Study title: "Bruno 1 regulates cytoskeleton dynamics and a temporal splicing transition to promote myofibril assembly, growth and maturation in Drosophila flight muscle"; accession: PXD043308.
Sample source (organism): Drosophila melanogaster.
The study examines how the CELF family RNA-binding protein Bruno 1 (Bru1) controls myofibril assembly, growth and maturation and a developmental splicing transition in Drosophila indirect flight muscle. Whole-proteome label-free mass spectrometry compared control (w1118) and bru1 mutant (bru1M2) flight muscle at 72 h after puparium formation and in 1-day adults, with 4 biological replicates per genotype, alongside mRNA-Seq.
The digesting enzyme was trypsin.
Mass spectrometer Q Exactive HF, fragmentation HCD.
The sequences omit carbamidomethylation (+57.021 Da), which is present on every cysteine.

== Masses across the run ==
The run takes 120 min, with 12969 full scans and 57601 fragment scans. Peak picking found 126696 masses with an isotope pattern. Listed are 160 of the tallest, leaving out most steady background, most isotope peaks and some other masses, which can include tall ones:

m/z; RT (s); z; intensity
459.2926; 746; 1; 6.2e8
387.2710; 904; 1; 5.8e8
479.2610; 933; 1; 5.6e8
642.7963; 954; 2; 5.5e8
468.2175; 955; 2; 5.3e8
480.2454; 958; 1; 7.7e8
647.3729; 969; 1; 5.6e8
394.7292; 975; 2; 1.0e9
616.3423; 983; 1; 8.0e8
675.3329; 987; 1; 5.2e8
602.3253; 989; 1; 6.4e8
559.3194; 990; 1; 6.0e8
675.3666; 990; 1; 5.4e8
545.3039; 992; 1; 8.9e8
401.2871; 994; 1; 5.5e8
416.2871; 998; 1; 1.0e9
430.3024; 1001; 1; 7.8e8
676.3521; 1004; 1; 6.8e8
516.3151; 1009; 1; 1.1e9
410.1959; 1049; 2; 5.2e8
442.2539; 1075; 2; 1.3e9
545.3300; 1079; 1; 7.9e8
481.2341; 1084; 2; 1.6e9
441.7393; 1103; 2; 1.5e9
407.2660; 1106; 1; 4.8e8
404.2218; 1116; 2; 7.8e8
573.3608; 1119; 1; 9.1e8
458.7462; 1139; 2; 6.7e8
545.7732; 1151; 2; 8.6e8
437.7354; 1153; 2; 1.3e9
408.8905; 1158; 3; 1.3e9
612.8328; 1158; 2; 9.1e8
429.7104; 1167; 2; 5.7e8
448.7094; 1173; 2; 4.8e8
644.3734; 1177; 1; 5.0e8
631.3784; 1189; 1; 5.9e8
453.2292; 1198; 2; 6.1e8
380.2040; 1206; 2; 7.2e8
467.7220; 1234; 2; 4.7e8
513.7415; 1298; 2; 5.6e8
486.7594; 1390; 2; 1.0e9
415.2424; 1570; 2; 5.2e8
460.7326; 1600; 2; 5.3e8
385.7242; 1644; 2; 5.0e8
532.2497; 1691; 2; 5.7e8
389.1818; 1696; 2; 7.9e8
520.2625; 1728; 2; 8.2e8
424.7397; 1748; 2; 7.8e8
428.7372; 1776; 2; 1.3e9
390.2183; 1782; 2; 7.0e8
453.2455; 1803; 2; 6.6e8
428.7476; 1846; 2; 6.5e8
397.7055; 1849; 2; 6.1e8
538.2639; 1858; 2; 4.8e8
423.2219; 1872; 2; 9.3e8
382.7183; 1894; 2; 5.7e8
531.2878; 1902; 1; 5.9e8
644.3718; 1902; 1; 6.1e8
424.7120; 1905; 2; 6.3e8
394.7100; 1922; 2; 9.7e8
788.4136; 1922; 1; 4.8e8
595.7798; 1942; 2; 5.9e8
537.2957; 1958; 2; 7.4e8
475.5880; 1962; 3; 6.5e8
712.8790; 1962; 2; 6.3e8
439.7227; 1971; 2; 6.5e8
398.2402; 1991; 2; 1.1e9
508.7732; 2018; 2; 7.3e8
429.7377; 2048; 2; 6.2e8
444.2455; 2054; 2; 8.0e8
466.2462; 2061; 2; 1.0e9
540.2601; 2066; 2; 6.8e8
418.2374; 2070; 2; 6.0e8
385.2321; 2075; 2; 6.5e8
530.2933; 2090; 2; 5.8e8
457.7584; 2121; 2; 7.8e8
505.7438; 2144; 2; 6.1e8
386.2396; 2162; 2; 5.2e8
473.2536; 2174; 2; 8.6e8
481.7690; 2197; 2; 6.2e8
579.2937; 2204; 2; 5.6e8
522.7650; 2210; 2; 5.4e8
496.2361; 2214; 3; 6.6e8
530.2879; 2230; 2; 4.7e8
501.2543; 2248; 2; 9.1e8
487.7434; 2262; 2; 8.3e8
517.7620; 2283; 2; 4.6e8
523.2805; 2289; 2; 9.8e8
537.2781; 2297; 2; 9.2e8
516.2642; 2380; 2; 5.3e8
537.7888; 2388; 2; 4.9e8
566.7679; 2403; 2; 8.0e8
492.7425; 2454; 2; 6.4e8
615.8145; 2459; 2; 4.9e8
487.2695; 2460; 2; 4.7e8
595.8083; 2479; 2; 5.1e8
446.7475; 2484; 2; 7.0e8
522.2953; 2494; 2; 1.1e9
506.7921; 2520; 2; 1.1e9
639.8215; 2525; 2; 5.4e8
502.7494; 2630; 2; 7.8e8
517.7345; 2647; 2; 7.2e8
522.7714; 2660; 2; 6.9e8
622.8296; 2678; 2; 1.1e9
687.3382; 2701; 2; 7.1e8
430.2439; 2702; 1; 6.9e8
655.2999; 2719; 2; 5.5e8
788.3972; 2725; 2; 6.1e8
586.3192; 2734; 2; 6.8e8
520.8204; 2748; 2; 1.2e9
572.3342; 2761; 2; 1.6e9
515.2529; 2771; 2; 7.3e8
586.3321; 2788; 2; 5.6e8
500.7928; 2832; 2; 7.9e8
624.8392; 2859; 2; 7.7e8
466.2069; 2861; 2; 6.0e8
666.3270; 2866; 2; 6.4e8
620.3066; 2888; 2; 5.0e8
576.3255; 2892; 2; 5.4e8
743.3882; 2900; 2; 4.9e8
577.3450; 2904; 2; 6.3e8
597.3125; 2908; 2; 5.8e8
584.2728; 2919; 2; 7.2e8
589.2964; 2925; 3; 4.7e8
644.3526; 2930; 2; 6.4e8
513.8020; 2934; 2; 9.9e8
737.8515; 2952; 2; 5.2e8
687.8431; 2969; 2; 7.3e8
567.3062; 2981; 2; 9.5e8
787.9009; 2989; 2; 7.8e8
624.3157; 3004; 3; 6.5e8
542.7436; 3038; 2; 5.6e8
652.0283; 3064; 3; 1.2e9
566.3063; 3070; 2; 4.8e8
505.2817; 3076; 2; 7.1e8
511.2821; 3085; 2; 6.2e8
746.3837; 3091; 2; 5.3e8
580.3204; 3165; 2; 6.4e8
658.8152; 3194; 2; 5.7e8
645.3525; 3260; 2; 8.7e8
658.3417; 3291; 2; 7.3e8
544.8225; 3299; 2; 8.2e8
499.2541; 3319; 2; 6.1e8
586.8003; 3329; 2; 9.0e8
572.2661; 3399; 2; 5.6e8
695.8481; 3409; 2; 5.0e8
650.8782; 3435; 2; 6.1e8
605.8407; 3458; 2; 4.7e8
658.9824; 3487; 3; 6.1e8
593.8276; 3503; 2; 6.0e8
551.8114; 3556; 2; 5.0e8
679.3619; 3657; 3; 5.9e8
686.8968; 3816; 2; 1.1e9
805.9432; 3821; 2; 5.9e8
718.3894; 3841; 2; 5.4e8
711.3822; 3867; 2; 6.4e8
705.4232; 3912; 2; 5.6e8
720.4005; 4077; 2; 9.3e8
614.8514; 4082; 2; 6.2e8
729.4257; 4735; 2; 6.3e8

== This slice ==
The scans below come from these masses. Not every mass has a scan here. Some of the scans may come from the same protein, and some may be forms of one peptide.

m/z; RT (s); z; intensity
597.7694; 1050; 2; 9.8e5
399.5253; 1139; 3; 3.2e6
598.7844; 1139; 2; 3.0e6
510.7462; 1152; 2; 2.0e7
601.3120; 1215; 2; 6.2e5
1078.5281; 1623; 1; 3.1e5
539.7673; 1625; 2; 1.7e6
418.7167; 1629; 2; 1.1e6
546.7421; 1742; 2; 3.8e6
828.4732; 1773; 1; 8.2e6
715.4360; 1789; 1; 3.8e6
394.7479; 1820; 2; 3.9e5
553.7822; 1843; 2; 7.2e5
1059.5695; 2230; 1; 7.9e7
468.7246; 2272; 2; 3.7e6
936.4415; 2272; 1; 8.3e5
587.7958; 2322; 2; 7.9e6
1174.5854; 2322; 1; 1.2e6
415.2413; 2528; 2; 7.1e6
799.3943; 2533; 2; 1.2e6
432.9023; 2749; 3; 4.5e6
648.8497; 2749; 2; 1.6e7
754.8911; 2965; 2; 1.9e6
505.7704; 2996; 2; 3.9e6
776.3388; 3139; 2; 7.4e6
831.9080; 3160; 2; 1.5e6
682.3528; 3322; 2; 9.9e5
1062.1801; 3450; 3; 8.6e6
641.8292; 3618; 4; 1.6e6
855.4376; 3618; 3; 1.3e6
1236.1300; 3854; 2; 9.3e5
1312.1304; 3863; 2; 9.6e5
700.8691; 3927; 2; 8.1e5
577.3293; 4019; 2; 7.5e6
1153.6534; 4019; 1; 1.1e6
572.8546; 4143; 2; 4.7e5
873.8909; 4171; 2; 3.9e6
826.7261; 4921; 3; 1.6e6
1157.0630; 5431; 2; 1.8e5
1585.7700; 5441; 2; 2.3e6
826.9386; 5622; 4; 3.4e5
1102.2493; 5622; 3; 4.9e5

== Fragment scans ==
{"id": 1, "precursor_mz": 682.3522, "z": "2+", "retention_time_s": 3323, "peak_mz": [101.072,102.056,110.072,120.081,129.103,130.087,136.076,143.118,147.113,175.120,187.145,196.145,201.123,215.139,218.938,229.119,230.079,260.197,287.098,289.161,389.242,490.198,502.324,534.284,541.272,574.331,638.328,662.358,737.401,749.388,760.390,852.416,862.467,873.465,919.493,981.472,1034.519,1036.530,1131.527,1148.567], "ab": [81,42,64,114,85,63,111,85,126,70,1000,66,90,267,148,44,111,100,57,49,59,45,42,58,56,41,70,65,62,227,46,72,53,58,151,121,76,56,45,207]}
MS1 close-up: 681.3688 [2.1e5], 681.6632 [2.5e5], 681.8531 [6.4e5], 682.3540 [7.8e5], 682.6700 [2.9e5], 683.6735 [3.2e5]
Candidate: TLNDGLSCLEIK picked at isotope +1 (prob. 99%)
Protein: Stretchin-Mlck, isoform U (Strn-Mlck, A0A0B4KG35)
Peak identities:
187.145	a2
215.139	b2
749.388	y6
1148.567	y10
919.493	y8
147.113	y1
230.079	ND internal
260.197	y2
201.123	LS internal
129.103	y1-H2O
1034.519	y9
662.358	y5
130.087	y1-NH3
389.242	y3
287.098	NDG internal
862.467	y7
1131.527	y10-NH3
490.198	SCLE internal
502.324	y4
102.056	immonium E

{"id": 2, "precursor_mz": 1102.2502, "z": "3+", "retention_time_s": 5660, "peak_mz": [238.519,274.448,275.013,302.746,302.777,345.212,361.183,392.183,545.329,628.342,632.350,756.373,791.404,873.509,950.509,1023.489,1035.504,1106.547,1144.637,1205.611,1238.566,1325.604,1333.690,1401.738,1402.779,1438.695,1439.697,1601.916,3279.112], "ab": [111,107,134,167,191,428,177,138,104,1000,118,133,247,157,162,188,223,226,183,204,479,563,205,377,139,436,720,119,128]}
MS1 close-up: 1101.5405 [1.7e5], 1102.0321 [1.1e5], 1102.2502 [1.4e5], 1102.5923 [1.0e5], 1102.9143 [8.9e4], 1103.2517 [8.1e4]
Candidate: EALQHLDEVAVQLEQSLGEAATVAVASSLPTK (prob. 90%)
Protein: Putative OPA3-like protein CG13603 (CG13601, Q9VCG3)
Peak identities:
345.212	y3
1401.738	y15
1106.547	b10
1035.504	b9
1333.690	b12
1205.611	b11
1144.637	y12
873.509	y9
632.350	y6
545.329	y5

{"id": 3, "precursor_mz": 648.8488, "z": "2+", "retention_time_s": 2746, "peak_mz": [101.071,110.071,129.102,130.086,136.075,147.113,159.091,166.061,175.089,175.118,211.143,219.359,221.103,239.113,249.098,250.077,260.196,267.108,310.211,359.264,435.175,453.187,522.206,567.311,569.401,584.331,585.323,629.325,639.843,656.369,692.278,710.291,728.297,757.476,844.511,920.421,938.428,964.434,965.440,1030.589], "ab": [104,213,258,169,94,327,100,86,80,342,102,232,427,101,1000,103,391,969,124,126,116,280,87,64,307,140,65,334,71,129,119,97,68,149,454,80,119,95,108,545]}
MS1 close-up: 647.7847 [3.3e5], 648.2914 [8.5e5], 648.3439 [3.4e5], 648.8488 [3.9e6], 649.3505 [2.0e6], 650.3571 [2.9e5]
Candidate: EHWSSTPLVLK (prob. 99%)
Protein: nucleoside diphosphate phosphatase (NTPase, M9PBV2)
Peak identities:
249.098	b2-H2O
267.108	b2
1030.589	y9
844.511	y8
260.196	y2
147.113	y1
569.401	y5
453.187	b3
129.102	y1-H2O
110.071	immonium H
130.086	y1-NH3
757.476	y7
584.331	y10++
359.264	y3
310.211	PLV internal
938.428	b8
435.175	b3-H2O
211.143	PL internal
239.113	a2
159.091	immonium W
710.291	b6-H2O
522.206	b4-H2O
920.421	b8-H2O
639.843	precursor-H2O++
728.297	b6

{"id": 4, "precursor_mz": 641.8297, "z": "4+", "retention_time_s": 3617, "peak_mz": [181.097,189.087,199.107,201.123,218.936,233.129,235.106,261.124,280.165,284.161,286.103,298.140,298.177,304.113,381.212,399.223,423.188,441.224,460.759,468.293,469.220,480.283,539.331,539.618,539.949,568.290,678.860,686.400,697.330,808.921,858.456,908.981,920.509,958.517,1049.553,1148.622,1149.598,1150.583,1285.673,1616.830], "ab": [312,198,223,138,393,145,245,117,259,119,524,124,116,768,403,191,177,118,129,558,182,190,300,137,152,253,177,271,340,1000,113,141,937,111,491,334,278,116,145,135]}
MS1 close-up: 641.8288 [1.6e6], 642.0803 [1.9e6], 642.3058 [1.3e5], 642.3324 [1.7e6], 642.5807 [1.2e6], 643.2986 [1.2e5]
Candidate: TSDFPTVTVPYAHVEPHFAPPVR (prob. 99%)
Protein: nucleoside diphosphate phosphatase (NTPase, M9PBV2)
Peak identities:
808.921	y14++
920.509	y8
304.113	b3
468.293	y4
286.103	b3-H2O
1049.553	y9
697.330	PYAHVE internal
1148.622	y10
181.097	PT-H2O internal
539.331	y5
686.400	y6
280.165	PTV-H2O internal
568.290	PYAHV internal
235.106	YA internal
199.107	PT internal
189.087	b2
399.223	PTVT internal
469.220	PYAH internal
678.860	y12++
539.949	y14+++ M+1
233.129	PY-CO internal
1285.673	y11
908.981	y16++
201.123	TV internal
539.618	y14+++
1616.830	y14
460.759	y8++
261.124	PY internal
298.177	PTV internal
858.456	y15++
958.517	y17++

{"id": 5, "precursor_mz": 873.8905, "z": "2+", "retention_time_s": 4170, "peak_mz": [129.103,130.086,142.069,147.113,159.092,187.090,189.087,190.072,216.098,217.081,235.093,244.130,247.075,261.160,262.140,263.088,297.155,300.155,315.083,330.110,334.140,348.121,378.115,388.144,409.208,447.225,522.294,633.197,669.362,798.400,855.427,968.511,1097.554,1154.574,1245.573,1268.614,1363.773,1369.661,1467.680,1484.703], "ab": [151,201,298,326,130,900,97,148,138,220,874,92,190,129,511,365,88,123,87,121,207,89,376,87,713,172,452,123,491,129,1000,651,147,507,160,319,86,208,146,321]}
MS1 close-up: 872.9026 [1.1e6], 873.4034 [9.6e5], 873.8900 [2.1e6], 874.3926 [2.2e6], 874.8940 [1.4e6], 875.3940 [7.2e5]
Candidate: MMDTNGELGEFLFDK (prob. 99%)
Protein: Ferritin heavy chain (Fer1HCH, Q7KRU8)
Peak identities:
855.427	y7
235.093	a2
409.208	y3
968.511	y8
262.140	y2
1154.574	y10
669.362	y5
522.294	y4
378.115	b3
263.088	b2
147.113	y1
1484.703	y13
1268.614	y11
217.081	DT internal
1369.661	y12
334.140	GEF internal
130.086	y1-NH3
247.075	MD internal
447.225	LGEF internal
129.103	y1-H2O
1097.554	y9
216.098	TN internal
798.400	y6
261.160	FL internal
300.155	GEL internal
633.197	b6-NH3
330.110	MDT-H2O internal
189.087	DT-CO internal
244.130	y2-H2O
348.121	MDT internal
388.144	DTNG internal

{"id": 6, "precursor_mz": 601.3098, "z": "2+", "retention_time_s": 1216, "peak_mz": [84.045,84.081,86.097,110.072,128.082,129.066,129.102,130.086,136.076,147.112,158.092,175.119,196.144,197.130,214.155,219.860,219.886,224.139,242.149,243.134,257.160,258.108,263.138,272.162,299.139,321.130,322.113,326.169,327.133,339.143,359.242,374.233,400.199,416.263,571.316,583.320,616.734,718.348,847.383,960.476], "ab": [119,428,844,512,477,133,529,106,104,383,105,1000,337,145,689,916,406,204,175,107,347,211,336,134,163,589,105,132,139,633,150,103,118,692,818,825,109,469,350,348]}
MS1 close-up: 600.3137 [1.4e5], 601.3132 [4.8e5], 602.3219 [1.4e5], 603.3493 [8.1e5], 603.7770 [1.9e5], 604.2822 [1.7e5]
Candidate: QIIESQNQNK (prob. 90%)
Protein: Stretchin-Mlck, isoform U (Strn-Mlck, A0A0B4KG35)
Peak identities:
86.097	immonium L/I
214.155	a2
129.102	y1-H2O
718.348	y6
84.081	immonium K-NH3
147.112	y1
847.383	y7
960.476	y8
224.139	b2-H2O
242.149	b2
84.045	immonium E-H2O
130.086	y1-NH3

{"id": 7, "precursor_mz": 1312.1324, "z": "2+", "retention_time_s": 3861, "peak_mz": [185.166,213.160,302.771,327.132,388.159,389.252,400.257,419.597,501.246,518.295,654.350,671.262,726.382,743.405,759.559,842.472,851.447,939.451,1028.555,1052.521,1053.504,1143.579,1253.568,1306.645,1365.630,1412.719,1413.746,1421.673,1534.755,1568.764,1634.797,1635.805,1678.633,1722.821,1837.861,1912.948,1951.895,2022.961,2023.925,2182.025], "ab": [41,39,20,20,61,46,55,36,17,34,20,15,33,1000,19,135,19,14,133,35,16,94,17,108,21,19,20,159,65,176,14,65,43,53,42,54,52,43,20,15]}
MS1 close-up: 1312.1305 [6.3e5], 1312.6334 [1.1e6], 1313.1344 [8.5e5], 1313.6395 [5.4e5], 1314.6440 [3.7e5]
Candidate: VIETGTANDSTIDYDWVPQETLR (prob. 99%)
Protein: Translocon-associated protein subunit alpha (l(1)G0320, Q9W335)
Peak identities:
743.405	y6
1421.673	y11
842.472	y7
1028.555	y8
1306.645	y10
1143.579	y9
1635.805	y13
1534.755	y12
1722.821	y14
1951.895	y16
389.252	y3
1837.861	y15
185.166	a2
213.160	b2
518.295	y4
726.382	y6-NH3
654.350	b7-H2O

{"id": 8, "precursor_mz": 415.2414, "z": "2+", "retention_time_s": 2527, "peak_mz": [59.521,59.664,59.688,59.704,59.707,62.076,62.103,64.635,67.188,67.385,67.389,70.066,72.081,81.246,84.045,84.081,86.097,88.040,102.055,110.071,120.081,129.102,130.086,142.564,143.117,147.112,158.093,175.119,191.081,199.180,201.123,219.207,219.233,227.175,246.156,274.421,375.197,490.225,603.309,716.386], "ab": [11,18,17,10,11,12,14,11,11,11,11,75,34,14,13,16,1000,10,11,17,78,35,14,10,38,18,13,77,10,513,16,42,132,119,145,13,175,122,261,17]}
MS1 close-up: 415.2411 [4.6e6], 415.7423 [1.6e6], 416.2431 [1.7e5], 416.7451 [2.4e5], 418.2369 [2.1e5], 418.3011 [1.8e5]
Candidate: LLLDEAR (prob. 80%) or LLIDEAR (prob. 20%)
Protein: nucleoside diphosphate phosphatase (NTPase, M9PBV2)
Peak identities, assuming the first:
86.097	immonium L/I
199.180	a2
603.309	y5
375.197	y3
246.156	y2
490.225	y4
227.175	b2
175.119	y1
716.386	y6
158.093	y1-NH3
84.045	immonium E-H2O
102.055	immonium E
88.040	immonium D

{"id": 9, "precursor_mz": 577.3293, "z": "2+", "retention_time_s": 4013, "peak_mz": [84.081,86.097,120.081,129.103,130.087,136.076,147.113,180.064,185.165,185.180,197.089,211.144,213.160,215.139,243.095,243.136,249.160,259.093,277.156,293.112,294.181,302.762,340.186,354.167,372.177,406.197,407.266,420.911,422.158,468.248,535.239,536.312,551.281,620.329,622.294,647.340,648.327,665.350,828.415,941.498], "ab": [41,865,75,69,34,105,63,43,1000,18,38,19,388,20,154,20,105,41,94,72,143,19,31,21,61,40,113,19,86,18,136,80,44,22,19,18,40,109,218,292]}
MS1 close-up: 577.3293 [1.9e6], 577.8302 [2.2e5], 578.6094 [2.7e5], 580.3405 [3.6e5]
Candidate: LVLYEELFK (prob. 99%)
Protein: nucleoside diphosphate phosphatase (NTPase, M9PBV2)
Peak identities:
185.165	a2
86.097	immonium L/I
213.160	b2
941.498	y7
828.415	y6
294.181	y2
535.239	LYEE internal
407.266	y3
665.350	y5
136.076	immonium Y
277.156	y2-NH3
422.158	YEE internal
536.312	y4
120.081	immonium F
293.112	YE internal
129.103	y1-H2O
147.113	y1
372.177	EEL internal
259.093	EE internal
84.081	immonium K-NH3
406.197	y6-NH3++
648.327	y5-NH3
130.087	y1-NH3
354.167	EEL-H2O internal
215.139	EL-CO internal
243.136	EL internal
647.340	y5-H2O

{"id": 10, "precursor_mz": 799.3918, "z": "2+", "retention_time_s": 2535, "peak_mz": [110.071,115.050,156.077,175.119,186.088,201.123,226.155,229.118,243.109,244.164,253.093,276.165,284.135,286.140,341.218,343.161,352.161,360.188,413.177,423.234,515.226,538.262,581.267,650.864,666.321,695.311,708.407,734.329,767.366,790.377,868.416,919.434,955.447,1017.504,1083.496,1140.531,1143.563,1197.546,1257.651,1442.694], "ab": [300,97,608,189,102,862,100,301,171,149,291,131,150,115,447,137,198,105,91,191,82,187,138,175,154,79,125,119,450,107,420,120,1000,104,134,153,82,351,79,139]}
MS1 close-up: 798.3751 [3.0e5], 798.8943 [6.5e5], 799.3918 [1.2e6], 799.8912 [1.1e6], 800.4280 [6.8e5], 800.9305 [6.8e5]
Candidate: KPGLSSFADNPAEGAH (prob. 80%)
Protein: nucleoside diphosphate phosphatase (NTPase, M9PBV2), if the peptide is right
Peak identities:
156.077	y1
110.071	immonium H
284.135	y3
1442.694	b15
581.267	y6
790.377	precursor-H2O++
1017.504	b10
226.155	b2
413.177	y4
695.311	y7

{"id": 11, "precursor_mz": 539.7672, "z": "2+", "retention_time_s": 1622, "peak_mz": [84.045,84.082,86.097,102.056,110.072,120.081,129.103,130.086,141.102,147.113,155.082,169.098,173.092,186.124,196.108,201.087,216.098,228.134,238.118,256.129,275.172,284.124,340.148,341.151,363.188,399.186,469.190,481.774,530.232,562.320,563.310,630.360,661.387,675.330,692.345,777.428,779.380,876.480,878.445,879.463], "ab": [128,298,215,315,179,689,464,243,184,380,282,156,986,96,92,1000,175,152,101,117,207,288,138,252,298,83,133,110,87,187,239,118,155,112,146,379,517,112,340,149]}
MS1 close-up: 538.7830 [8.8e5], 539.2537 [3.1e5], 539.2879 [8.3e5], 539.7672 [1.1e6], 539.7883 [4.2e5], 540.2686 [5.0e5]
Candidate: AEVSETVSEK (prob. 99%)
Protein: Stretchin-Mlck, isoform U (Strn-Mlck, A0A0B4KG35)
Peak identities:
201.087	b2
173.092	a2
779.380	y7
129.103	y1-H2O
147.113	y1
878.445	y8
102.056	immonium E
84.082	immonium K-NH3
363.188	y3
130.086	y1-NH3
563.310	y5
692.345	y6
84.045	immonium E-H2O

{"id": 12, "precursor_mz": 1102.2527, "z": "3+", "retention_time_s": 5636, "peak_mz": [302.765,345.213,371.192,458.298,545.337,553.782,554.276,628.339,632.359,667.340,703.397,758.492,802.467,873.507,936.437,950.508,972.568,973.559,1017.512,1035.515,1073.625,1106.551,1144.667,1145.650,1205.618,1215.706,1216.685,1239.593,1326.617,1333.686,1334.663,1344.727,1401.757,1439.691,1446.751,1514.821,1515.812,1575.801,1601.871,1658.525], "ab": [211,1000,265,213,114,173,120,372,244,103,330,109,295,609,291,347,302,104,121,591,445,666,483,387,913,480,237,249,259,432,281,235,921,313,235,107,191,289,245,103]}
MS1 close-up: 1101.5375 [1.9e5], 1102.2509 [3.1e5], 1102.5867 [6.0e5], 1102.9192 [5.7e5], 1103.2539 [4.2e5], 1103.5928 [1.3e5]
Same precursor as scan 2 and at about the same time. The peaks in common include that scan's b10, b11, b12, y3, y5, y6, y9 and y15.
Candidate: EALQHLDEVAVQLEQSLGEAATVAVASSLPTK (prob. 99%)
Protein: Putative OPA3-like protein CG13603 (CG13601, Q9VCG3)
Peak identities:
345.213	y3
1401.757	y15
1205.618	b11
1106.551	b10
873.507	y9
1035.515	b9
1144.667	y12
1215.706	y13
1073.625	y11
1333.686	b12
703.397	y7
972.568	y10
802.467	y8
936.437	b8
1575.801	b14
371.192	QLE internal
1601.871	y17
632.359	y6
1446.751	b13
1344.727	y14
458.298	y4
1515.812	y16 M+1
553.782	b10++
1017.512	b9-H2O
545.337	y5
1514.821	y16
667.340	b12++

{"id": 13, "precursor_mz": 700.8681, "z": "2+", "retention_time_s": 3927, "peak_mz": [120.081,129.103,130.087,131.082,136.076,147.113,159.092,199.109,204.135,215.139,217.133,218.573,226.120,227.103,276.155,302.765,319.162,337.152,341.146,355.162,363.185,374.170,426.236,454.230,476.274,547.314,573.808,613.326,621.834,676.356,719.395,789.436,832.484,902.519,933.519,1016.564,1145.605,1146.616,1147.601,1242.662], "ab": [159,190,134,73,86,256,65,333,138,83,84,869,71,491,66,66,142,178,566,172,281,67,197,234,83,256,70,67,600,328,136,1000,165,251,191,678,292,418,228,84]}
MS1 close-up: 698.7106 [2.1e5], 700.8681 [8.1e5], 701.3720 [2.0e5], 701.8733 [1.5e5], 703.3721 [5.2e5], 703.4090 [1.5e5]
Candidate: ASPENILEALSEK (prob. 99%)
Protein: Stretchin-Mlck, isoform U (Strn-Mlck, A0A0B4KG35)
Peak identities:
789.436	y7
1016.564	y9
621.834	y11++
341.146	PEN internal
227.103	PE internal
199.109	PE-CO internal
676.356	y6
1145.605	y10
363.185	y3
147.113	y1
547.314	y5
902.519	y8
454.230	PENI internal
129.103	y1-H2O
130.087	y1-NH3
1242.662	y11
476.274	y4
131.082	a2
613.326	y11-NH3++
276.155	y2

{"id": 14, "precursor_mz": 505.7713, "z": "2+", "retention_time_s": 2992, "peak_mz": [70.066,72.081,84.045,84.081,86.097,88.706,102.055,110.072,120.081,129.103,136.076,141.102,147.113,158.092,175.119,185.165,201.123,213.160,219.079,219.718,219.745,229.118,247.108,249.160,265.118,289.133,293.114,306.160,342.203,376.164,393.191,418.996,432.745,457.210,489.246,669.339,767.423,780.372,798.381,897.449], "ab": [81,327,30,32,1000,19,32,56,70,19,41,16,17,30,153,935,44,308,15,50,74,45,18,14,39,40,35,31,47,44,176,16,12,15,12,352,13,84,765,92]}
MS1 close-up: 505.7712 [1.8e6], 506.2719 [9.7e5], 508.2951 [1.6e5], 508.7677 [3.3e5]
Candidate: LVEYLSMR (prob. 99%)
Protein: Ferritin heavy chain (Fer1HCH, Q7KRU8)
Peak identities:
86.097	immonium L/I
185.165	a2
798.381	y6
669.339	y5
72.081	immonium V
213.160	b2
393.191	y3
175.119	y1
897.449	y7
780.372	y6-H2O
342.203	b3
229.118	VE internal
201.123	LS internal
376.164	y3-NH3
136.076	immonium Y
289.133	y2-NH3
265.118	EY-CO internal
293.114	EY internal
102.055	immonium E
306.160	y2
84.045	immonium E-H2O
158.092	y1-NH3
219.079	SM internal
489.246	y4-NH3

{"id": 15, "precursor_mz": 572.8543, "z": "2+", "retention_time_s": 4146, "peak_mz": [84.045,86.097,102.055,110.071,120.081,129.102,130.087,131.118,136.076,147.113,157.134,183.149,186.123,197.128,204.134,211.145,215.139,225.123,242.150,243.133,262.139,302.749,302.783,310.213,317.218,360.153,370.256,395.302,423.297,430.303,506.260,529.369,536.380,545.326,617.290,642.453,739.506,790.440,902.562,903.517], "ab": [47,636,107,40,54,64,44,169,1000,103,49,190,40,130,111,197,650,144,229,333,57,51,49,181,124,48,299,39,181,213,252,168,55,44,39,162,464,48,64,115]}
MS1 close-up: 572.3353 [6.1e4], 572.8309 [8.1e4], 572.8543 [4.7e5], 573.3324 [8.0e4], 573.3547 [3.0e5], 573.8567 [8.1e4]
Candidate: ELYPLVLLGK (prob. 99%)
Protein: Uncharacterized protein, isoform E (AAF47782, B7Z0B2)
Peak identities:
136.076	immonium Y
215.139	a2
86.097	immonium L/I
739.506	y7
243.133	b2
370.256	y7++
430.303	y4
211.145	PL internal
183.149	PL-CO internal
423.297	PLVL internal
310.213	PLV internal
529.369	y5
642.453	y6
225.123	b2-H2O
317.218	y3
204.134	y2
102.055	a1
147.113	y1
902.562	y8
129.102	y1-H2O
536.380	PLVLL internal
84.045	immonium E-H2O
130.087	y1-NH3
186.123	y2-H2O

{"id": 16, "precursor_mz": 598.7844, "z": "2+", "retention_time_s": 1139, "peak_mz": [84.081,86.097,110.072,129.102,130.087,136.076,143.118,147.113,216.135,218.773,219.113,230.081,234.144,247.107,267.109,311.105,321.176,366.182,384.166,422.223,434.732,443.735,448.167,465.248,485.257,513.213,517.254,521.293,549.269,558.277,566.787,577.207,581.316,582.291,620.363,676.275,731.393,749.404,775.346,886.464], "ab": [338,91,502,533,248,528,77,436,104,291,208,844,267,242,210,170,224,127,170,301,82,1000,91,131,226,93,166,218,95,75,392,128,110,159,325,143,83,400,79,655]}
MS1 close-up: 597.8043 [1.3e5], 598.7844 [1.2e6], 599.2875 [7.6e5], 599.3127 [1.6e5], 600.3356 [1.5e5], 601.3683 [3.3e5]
Candidate: YM(ox)HEVVTSSK (prob. 99%)
Protein: nucleoside diphosphate phosphatase (NTPase, M9PBV2)
Peak identities:
443.735	y8++
886.464	y8
129.102	y1-H2O
136.076	immonium Y
110.072	immonium H
147.113	y1
749.404	y7
566.787	precursor-CH4SO++
84.081	immonium K-NH3
620.363	y6
422.223	y4
234.144	y2
130.087	y1-NH3
247.107	b2-CH4SO
485.257	y9-CH4SO++
321.176	y3
521.293	y5
267.109	HE internal
311.105	b2
384.166	b3-CH4SO
517.254	y9++
676.275	b5
465.248	HEVV internal
577.207	b4
216.135	y2-H2O
513.213	M(ox)HEV internal
448.167	b3
731.393	y7-H2O
434.732	y8-H2O++
775.346	b6

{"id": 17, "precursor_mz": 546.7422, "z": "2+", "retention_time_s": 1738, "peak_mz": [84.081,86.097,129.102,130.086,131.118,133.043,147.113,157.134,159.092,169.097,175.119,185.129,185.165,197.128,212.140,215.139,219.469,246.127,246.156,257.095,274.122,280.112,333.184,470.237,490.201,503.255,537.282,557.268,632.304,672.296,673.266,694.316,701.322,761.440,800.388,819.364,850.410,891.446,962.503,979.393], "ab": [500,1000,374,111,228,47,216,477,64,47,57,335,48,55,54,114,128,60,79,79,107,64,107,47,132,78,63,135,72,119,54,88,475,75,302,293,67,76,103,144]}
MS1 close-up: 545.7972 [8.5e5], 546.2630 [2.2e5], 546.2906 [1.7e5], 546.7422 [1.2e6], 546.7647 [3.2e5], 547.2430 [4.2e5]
Candidate: ICFDSHGEK (prob. 99%)
Protein: Large ribosomal subunit protein mL64 (CRIF, Q9VP13)
Peak identities:
86.097	immonium L/I
84.081	immonium K-NH3
129.102	y1-H2O
819.364	y7
147.113	y1
979.393	y8
557.268	y5
490.201	y8++
672.296	y6
130.086	y1-NH3
274.122	b2
246.127	a2
470.237	y4
133.043	immonium C(cam)

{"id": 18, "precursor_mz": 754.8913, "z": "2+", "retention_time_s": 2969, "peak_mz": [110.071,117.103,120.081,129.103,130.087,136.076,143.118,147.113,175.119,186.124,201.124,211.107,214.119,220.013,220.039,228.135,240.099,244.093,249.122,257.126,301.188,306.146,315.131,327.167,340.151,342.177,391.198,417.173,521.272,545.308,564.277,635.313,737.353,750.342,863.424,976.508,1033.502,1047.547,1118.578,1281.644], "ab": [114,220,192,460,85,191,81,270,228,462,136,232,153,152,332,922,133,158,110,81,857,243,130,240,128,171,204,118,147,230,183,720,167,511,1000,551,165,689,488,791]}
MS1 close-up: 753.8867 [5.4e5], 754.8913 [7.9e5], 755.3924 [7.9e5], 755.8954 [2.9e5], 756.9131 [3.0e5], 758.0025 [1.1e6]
Candidate: VQYAAIIDAGSTGSR (prob. 99%)
Protein: nucleoside diphosphate phosphatase (NTPase, M9PBV2)
Peak identities:
863.424	y9
228.135	b2
1281.644	y13
635.313	y7
1047.547	y11
976.508	y10
750.342	y8
1118.578	y12
306.146	YAA internal
211.107	b2-NH3
175.119	y1
391.198	b3
136.076	immonium Y
564.277	y6
244.093	DAG internal

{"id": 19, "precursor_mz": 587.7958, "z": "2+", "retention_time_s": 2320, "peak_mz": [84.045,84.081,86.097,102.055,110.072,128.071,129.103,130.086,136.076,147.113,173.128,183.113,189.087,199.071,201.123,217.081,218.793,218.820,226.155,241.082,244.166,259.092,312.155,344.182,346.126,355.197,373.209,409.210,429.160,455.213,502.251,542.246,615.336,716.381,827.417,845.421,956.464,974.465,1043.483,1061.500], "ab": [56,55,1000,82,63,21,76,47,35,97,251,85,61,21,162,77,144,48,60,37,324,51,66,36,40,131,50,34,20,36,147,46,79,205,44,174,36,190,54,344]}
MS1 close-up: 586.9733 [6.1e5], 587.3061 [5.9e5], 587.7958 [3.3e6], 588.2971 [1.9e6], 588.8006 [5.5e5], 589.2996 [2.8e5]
Candidate: ISEETIEEPK (prob. 99%)
Protein: Stretchin-Mlck, isoform U (Strn-Mlck, A0A0B4KG35)
Peak identities:
86.097	immonium L/I
1061.500	y9
244.166	y2
173.128	a2
716.381	y6
974.465	y8
845.421	y7
201.123	b2
502.251	y4
355.197	y3-H2O
147.113	y1
183.113	b2-H2O
102.055	immonium E
615.336	y5
217.081	SE internal
129.103	y1-H2O
312.155	b3-H2O
189.087	SE-CO internal
226.155	y2-H2O
84.045	immonium E-H2O
84.081	immonium K-NH3
1043.483	y9-H2O
259.092	EE internal
373.209	y3
130.086	y1-NH3
542.246	b5-H2O
827.417	y7-H2O
346.126	SEE internal
241.082	EE-H2O internal
956.464	y8-H2O
344.182	ETI internal
199.071	SE-H2O internal

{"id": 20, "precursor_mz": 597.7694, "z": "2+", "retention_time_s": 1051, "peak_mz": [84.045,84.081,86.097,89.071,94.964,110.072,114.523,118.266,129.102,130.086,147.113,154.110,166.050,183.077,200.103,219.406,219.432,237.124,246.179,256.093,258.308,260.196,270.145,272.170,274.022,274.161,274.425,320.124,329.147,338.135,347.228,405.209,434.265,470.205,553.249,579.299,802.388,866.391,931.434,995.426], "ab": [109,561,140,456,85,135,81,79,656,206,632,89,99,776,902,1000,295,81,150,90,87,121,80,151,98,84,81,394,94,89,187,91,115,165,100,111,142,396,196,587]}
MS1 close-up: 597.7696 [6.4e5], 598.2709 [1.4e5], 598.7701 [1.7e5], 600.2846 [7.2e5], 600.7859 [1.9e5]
Candidate: AQESQM(ox)EEVK (prob. 75%)
Protein: Stretchin-Mlck, isoform U (Strn-Mlck, A0A0B4KG35), if the peptide is right
Peak identities:
200.103	b2
183.077	b2-NH3
129.102	y1-H2O
147.113	y1
995.426	y8
84.081	immonium K-NH3
866.391	y7
130.086	y1-NH3
931.434	y8-CH4SO
246.179	y2
802.388	y7-CH4SO
84.045	immonium E-H2O
553.249	y9-H2O++
329.147	b3

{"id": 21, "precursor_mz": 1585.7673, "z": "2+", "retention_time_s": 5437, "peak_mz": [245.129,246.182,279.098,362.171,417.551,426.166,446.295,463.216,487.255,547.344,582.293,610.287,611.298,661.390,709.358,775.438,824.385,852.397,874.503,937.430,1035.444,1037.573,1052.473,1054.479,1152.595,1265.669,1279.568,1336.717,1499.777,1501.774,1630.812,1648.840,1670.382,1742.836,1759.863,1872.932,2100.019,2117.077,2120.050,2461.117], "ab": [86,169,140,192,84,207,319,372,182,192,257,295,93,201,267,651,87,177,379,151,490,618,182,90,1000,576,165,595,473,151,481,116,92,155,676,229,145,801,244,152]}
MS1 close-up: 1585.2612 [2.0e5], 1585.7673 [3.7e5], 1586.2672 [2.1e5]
Candidate: no reliable match

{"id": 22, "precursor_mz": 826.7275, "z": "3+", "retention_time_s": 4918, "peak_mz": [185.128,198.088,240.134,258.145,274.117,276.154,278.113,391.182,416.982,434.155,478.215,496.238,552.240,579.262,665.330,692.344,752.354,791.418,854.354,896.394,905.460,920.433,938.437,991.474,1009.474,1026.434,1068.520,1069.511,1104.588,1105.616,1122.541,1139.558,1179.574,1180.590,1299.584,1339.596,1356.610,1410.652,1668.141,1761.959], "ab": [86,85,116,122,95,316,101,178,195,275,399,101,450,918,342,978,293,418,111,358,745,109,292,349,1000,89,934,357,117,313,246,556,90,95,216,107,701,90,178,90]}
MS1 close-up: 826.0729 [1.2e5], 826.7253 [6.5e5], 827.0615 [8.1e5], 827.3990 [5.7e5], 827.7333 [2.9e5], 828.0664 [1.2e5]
Candidate: IDGHEISWALGCAYNVLTSDEK (prob. 99%)
Protein: nucleoside diphosphate phosphatase (NTPase, M9PBV2)
Peak identities:
1009.474	b9
692.344	y6
1068.520	y9
579.262	y5
905.460	y8
1356.610	y12
1139.558	y10
552.240	b5
791.418	y7
478.215	y4
991.474	b9-H2O
665.330	b6
276.154	y2
752.354	b7
938.437	b8
1122.541	b10
1299.584	y11
391.182	y3
258.145	a3
920.433	b8-H2O
1339.596	b12
496.238	b9-H2O++
278.113	YN internal
274.117	SW internal
1179.574	b11
1410.652	b13
185.128	AL internal

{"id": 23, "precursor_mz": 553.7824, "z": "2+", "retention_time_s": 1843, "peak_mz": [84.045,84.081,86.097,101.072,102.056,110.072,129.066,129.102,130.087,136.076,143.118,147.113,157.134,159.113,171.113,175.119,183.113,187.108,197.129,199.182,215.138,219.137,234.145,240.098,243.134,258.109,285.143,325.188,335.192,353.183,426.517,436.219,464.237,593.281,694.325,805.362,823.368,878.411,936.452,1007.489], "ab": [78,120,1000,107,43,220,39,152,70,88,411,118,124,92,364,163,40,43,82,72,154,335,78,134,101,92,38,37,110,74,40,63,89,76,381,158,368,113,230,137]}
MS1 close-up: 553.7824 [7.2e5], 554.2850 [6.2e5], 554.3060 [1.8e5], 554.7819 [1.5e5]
Candidate: VAIETEETSK (prob. 99%)
Protein: Uncharacterized protein, isoform B (Abhd18, Q8IQI5)
Peak identities:
86.097	immonium L/I
143.118	a2
694.325	y6
823.368	y7
171.113	b2
936.452	y8
805.362	y7-H2O
215.138	IE-CO internal
129.102	y1-H2O
1007.489	y9
84.081	immonium K-NH3
147.113	y1
335.192	y3
243.134	IE internal
464.237	y4
234.145	y2
84.045	immonium E-H2O
593.281	y5
130.087	y1-NH3
102.056	immonium E

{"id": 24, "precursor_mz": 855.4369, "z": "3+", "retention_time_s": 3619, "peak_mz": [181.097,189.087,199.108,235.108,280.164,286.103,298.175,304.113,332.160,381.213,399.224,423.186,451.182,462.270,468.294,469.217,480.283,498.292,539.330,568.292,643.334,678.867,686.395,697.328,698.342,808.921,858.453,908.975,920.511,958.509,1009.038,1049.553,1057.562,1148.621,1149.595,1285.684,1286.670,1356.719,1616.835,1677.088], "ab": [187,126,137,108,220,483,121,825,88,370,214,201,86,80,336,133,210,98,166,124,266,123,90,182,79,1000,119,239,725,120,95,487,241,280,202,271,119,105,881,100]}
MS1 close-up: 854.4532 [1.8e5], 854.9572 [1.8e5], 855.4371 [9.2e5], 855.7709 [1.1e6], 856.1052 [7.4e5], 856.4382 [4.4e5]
The same neutral mass as scan 4, in a different charge state and at about the same time. Recurring here: scan 4's y10, y11, y12++, y14, y14++, y15++, y16++ and y17++.
Candidate: TSDFPTVTVPYAHVEPHFAPPVR (prob. 99%)
Protein: nucleoside diphosphate phosphatase (NTPase, M9PBV2)
Peak identities:
808.921	y14++
1616.835	y14
304.113	b3
920.511	y8
1049.553	y9
286.103	b3-H2O
468.294	y4
1148.621	y10
1285.684	y11
1057.562	y19++
908.975	y16++
280.164	PTV-H2O internal
399.224	PTVT internal
423.186	a4
181.097	PT-H2O internal
697.328	PYAHVE internal
539.330	y5
199.108	PT internal
469.217	PYAH internal
189.087	b2
568.292	PYAHV internal
678.867	y12++
298.175	PTV internal
958.509	y17++
858.453	y15++
235.108	YA internal
1356.719	y12
498.292	PTVTV internal
1009.038	y18++
686.395	y6
332.160	PYA internal
451.182	b4

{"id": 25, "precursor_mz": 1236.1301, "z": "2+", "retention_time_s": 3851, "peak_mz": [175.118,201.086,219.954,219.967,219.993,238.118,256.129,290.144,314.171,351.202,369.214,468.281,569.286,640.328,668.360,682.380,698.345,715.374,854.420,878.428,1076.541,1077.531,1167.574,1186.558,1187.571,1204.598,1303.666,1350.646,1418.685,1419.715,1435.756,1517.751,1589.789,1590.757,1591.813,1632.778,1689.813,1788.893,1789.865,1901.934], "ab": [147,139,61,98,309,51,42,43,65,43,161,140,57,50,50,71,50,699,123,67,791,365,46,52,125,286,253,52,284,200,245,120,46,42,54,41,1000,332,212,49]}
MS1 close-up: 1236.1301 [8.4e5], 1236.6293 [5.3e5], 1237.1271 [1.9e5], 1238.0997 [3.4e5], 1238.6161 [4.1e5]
Candidate: AELPASLVGDVDVEPTYPQTVDR (prob. 90%)
Protein: Large ribosomal subunit protein mL64 (CRIF, Q9VP13)
Peak identities:
1076.541	y9
715.374	y6
1789.865	y16
369.214	LPAS internal
175.118	y1
468.281	PASLV internal
201.086	b2
1187.571	y10-H2O
682.380	b7
878.428	y7
314.171	b3
569.286	b6
238.118	PAS-H2O internal
698.345	y6-NH3
1167.574	b12
290.144	y2
256.129	PAS internal

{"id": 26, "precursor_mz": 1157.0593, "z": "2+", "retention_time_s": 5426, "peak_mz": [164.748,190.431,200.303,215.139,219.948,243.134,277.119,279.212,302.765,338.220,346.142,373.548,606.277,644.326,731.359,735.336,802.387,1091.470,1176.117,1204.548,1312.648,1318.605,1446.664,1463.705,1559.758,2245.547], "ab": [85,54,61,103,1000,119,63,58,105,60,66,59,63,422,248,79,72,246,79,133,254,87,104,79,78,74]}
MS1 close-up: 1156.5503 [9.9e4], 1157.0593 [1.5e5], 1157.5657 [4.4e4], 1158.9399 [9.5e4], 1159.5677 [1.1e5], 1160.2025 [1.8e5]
Candidate: ELFESFIELLCEASPEAAEK picked at isotope +1 (prob. 90%)
Protein: Stretchin-Mlck, isoform U (Strn-Mlck, A0A0B4KG35)
Peak identities:
644.326	y6
731.359	y7
1091.470	y10
1204.548	y11
243.134	b2
1446.664	y13
215.139	a2
735.336	b6-H2O
1559.758	y14
802.387	y8
606.277	b5
277.119	FE internal

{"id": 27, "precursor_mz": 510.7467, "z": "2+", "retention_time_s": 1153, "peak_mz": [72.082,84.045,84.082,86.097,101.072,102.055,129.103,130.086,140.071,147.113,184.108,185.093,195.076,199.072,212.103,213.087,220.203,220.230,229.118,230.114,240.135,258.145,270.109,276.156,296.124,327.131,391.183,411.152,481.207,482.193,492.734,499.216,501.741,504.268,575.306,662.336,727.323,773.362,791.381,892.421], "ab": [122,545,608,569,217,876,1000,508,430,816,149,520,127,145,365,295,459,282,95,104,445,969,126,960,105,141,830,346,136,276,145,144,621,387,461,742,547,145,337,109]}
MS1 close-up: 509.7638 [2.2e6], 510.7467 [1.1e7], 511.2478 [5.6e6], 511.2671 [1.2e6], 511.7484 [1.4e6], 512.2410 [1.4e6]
Candidate: QTESAIDEK (prob. 99%)
Protein: Stretchin-Mlck, isoform U (Strn-Mlck, A0A0B4KG35)
Peak identities:
129.103	y1-H2O
258.145	y2-H2O
276.156	y2
102.055	immonium E
391.183	y3
147.113	y1
662.336	y6
501.741	precursor-H2O++
84.082	immonium K-NH3
86.097	immonium L/I
727.323	b7-H2O
84.045	immonium E-H2O
130.086	y1-NH3
575.306	y5
504.268	y4
212.103	b2-H2O
791.381	y7
213.087	b2-NH3
101.072	a1
773.362	y7-H2O
499.216	b5-H2O
892.421	y8
230.114	b2
229.118	ID internal

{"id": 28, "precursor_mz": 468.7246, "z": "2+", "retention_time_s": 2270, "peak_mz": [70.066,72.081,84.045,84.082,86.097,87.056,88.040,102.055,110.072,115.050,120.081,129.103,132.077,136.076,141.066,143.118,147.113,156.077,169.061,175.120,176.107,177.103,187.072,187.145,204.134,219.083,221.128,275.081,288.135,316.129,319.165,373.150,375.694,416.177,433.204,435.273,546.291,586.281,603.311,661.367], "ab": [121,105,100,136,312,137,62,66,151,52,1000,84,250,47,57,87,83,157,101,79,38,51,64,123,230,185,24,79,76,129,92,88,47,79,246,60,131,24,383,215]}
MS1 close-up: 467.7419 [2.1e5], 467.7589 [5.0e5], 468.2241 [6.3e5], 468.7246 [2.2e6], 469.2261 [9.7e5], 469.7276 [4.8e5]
Candidate: EGFGLNDGK (prob. 99%)
Protein: nucleoside diphosphate phosphatase (NTPase, M9PBV2)
Peak identities:
120.081	immonium F
603.311	y6
86.097	immonium L/I
433.204	y4
204.134	y2
87.056	immonium N
84.082	immonium K-NH3
546.291	y5
316.129	b3-H2O
169.061	b2-H2O
84.045	immonium E-H2O
319.165	y3
373.150	b4-H2O
129.103	y1-H2O
147.113	y1
416.177	y4-NH3
102.055	a1
187.072	b2
88.040	immonium D
375.694	y7++
586.281	y6-NH3

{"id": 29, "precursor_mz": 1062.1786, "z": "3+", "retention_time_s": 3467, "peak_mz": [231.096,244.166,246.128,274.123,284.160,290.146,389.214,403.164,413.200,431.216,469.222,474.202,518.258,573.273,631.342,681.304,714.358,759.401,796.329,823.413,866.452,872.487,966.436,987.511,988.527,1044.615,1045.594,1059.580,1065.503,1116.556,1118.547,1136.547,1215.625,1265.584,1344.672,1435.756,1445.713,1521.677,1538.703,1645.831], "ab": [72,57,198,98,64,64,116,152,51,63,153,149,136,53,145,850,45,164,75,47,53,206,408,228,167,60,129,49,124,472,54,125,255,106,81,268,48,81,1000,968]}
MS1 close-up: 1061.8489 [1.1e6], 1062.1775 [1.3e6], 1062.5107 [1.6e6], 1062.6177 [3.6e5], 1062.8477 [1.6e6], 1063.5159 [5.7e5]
Candidate: not identified

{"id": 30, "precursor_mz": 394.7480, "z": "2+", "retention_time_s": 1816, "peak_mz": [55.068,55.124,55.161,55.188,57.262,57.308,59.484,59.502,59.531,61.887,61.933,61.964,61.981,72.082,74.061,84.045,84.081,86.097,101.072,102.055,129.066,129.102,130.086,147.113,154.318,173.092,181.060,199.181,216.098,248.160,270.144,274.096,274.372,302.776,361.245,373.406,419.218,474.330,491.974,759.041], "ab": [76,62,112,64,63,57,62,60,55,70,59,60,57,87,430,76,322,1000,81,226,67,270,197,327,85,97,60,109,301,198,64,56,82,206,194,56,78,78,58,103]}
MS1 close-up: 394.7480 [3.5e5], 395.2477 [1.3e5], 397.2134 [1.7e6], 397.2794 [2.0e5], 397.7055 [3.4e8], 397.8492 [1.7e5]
Candidate: TNVILTK (prob. 98%)
Protein: Stretchin-Mlck, isoform U (Strn-Mlck, A0A0B4KG35)
Peak identities:
86.097	immonium L/I
74.061	a1
147.113	y1
84.081	immonium K-NH3
216.098	b2
129.102	y1-H2O
248.160	y2
130.086	y1-NH3
361.245	y3
72.082	immonium V
474.330	y4

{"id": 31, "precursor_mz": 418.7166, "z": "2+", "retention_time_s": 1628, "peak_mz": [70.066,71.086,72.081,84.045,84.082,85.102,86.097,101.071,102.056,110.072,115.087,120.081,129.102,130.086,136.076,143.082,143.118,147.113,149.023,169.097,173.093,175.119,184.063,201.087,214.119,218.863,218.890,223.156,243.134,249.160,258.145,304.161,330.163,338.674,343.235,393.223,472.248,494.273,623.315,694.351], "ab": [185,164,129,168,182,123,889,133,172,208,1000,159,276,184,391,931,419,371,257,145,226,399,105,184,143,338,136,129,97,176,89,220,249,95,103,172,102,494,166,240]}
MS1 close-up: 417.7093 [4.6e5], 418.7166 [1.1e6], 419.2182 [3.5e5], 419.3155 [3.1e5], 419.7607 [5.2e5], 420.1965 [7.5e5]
Candidate: AAAETAFR (prob. 98%)
Protein: 26S proteasome non-ATPase regulatory subunit 6 (Rpn7, Q9V3G7)
Peak identities:
115.087	a2
143.082	b2
494.273	y4
175.119	y1
694.351	y6
393.223	y3
102.056	immonium E
84.045	immonium E-H2O
623.315	y5
120.081	immonium F
214.119	b3
338.674	y6-H2O++

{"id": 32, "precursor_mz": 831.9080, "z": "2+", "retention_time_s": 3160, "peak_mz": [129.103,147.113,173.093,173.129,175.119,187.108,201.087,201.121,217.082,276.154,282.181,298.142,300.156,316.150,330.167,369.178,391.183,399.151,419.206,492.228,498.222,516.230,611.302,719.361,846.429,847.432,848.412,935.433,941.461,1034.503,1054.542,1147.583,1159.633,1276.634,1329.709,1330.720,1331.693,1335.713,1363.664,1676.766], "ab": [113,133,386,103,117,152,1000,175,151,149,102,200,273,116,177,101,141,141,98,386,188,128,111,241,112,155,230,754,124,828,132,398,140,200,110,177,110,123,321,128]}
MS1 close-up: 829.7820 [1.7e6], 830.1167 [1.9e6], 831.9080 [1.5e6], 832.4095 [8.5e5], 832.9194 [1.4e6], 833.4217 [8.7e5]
Candidate: AEVSEIVSENITDEK (prob. 99%)
Protein: Stretchin-Mlck, isoform U (Strn-Mlck, A0A0B4KG35)
Peak identities:
201.087	b2
1034.503	y9
935.433	y8
1147.583	y10
173.093	a2
492.228	y4
1363.664	y12
300.156	b3
719.361	y6
848.412	y7
298.142	EVS-H2O internal
1276.634	y11
498.222	b5-H2O
330.167	SEI internal
187.108	VS internal
217.082	SE internal
276.154	y2
391.183	y3
147.113	y1
516.230	b5
316.150	EVS internal
129.103	y1-H2O
611.302	b6-H2O
369.178	b4-H2O

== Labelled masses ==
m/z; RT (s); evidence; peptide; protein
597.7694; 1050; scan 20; AQESQM(ox)EEVK (uncertain); Strn-Mlck, if the peptide is right
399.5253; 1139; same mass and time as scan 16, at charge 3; YM(ox)HEVVTSSK; NTPase
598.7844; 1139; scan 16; YM(ox)HEVVTSSK; NTPase
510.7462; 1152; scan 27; QTESAIDEK; Strn-Mlck
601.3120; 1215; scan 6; QIIESQNQNK; Strn-Mlck
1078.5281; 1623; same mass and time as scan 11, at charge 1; AEVSETVSEK; Strn-Mlck
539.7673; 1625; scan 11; AEVSETVSEK; Strn-Mlck
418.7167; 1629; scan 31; AAAETAFR; Rpn7
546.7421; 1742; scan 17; ICFDSHGEK; CRIF
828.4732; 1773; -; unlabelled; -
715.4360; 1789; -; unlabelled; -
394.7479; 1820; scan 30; TNVILTK; Strn-Mlck
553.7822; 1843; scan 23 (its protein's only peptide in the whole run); VAIETEETSK; Abhd18 (rests on one peptide)
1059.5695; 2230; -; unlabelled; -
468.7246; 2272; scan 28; EGFGLNDGK; NTPase
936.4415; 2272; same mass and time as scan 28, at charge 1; EGFGLNDGK; NTPase
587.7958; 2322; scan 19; ISEETIEEPK; Strn-Mlck
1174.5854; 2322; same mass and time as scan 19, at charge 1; ISEETIEEPK; Strn-Mlck
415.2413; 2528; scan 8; LLLDEAR (I or L uncertain); NTPase
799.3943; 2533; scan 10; KPGLSSFADNPAEGAH (uncertain); NTPase, if the peptide is right
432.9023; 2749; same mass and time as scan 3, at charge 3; EHWSSTPLVLK; NTPase
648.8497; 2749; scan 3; EHWSSTPLVLK; NTPase
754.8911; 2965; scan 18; VQYAAIIDAGSTGSR; NTPase
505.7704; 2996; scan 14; LVEYLSMR; Fer1HCH
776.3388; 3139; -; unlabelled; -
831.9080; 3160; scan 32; AEVSEIVSENITDEK; Strn-Mlck
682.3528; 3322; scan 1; TLNDGLSCLEIK picked at isotope +1; Strn-Mlck
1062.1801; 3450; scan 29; unlabelled; -
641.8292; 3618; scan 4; TSDFPTVTVPYAHVEPHFAPPVR; NTPase
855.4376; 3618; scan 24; TSDFPTVTVPYAHVEPHFAPPVR; NTPase
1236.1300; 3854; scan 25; AELPASLVGDVDVEPTYPQTVDR; CRIF
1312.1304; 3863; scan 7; VIETGTANDSTIDYDWVPQETLR; Translocon-associated protein subunit alpha (Q9W335)
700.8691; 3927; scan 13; ASPENILEALSEK; Strn-Mlck
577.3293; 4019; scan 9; LVLYEELFK; NTPase
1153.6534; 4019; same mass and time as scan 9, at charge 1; LVLYEELFK; NTPase
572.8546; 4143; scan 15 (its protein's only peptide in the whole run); ELYPLVLLGK; Uncharacterized protein, isoform E (B7Z0B2) (rests on one peptide)
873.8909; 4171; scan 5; MMDTNGELGEFLFDK; Fer1HCH
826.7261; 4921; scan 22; IDGHEISWALGCAYNVLTSDEK; NTPase
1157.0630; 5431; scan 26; ELFESFIELLCEASPEAAEK picked at isotope +1; Strn-Mlck
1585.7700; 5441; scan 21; unlabelled; -
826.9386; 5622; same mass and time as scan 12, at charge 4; EALQHLDEVAVQLEQSLGEAATVAVASSLPTK; CG13601
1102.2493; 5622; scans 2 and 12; EALQHLDEVAVQLEQSLGEAATVAVASSLPTK; CG13601

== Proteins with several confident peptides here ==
- Scans 1, 6, 11, 13, 19, 26, 27, 30 and 32: 9 peptides of Stretchin-Mlck, isoform U (Strn-Mlck, A0A0B4KG35). These scans cover residues 2375-2387, 2604-2613, 2751-2760, 3326-3345, 3356-3362, 3545-3553, 3687-3696, 4077-4091 and 5348-5359 of its 8255 residues. Scan 20 may belong here too.
- Scans 3, 4, 8, 9, 16, 18, 22, 24 and 28: 8 peptides of nucleoside diphosphate phosphatase (NTPase, M9PBV2). These scans cover residues 77-99, 140-154, 169-177, 199-205, 211-221, 314-323, 483-491 and 499-520 of its 524 residues. Scan 10 may belong here too.
- Scans 5 and 14: 2 peptides of Ferritin heavy chain (Fer1HCH, Q7KRU8). These scans cover residues 94-101 and 189-203 of its 205 residues.
- Scans 17 and 25: 2 peptides of Large ribosomal subunit protein mL64 (CRIF, Q9VP13). These scans cover residues 27-49 and 97-105 of its 232 residues.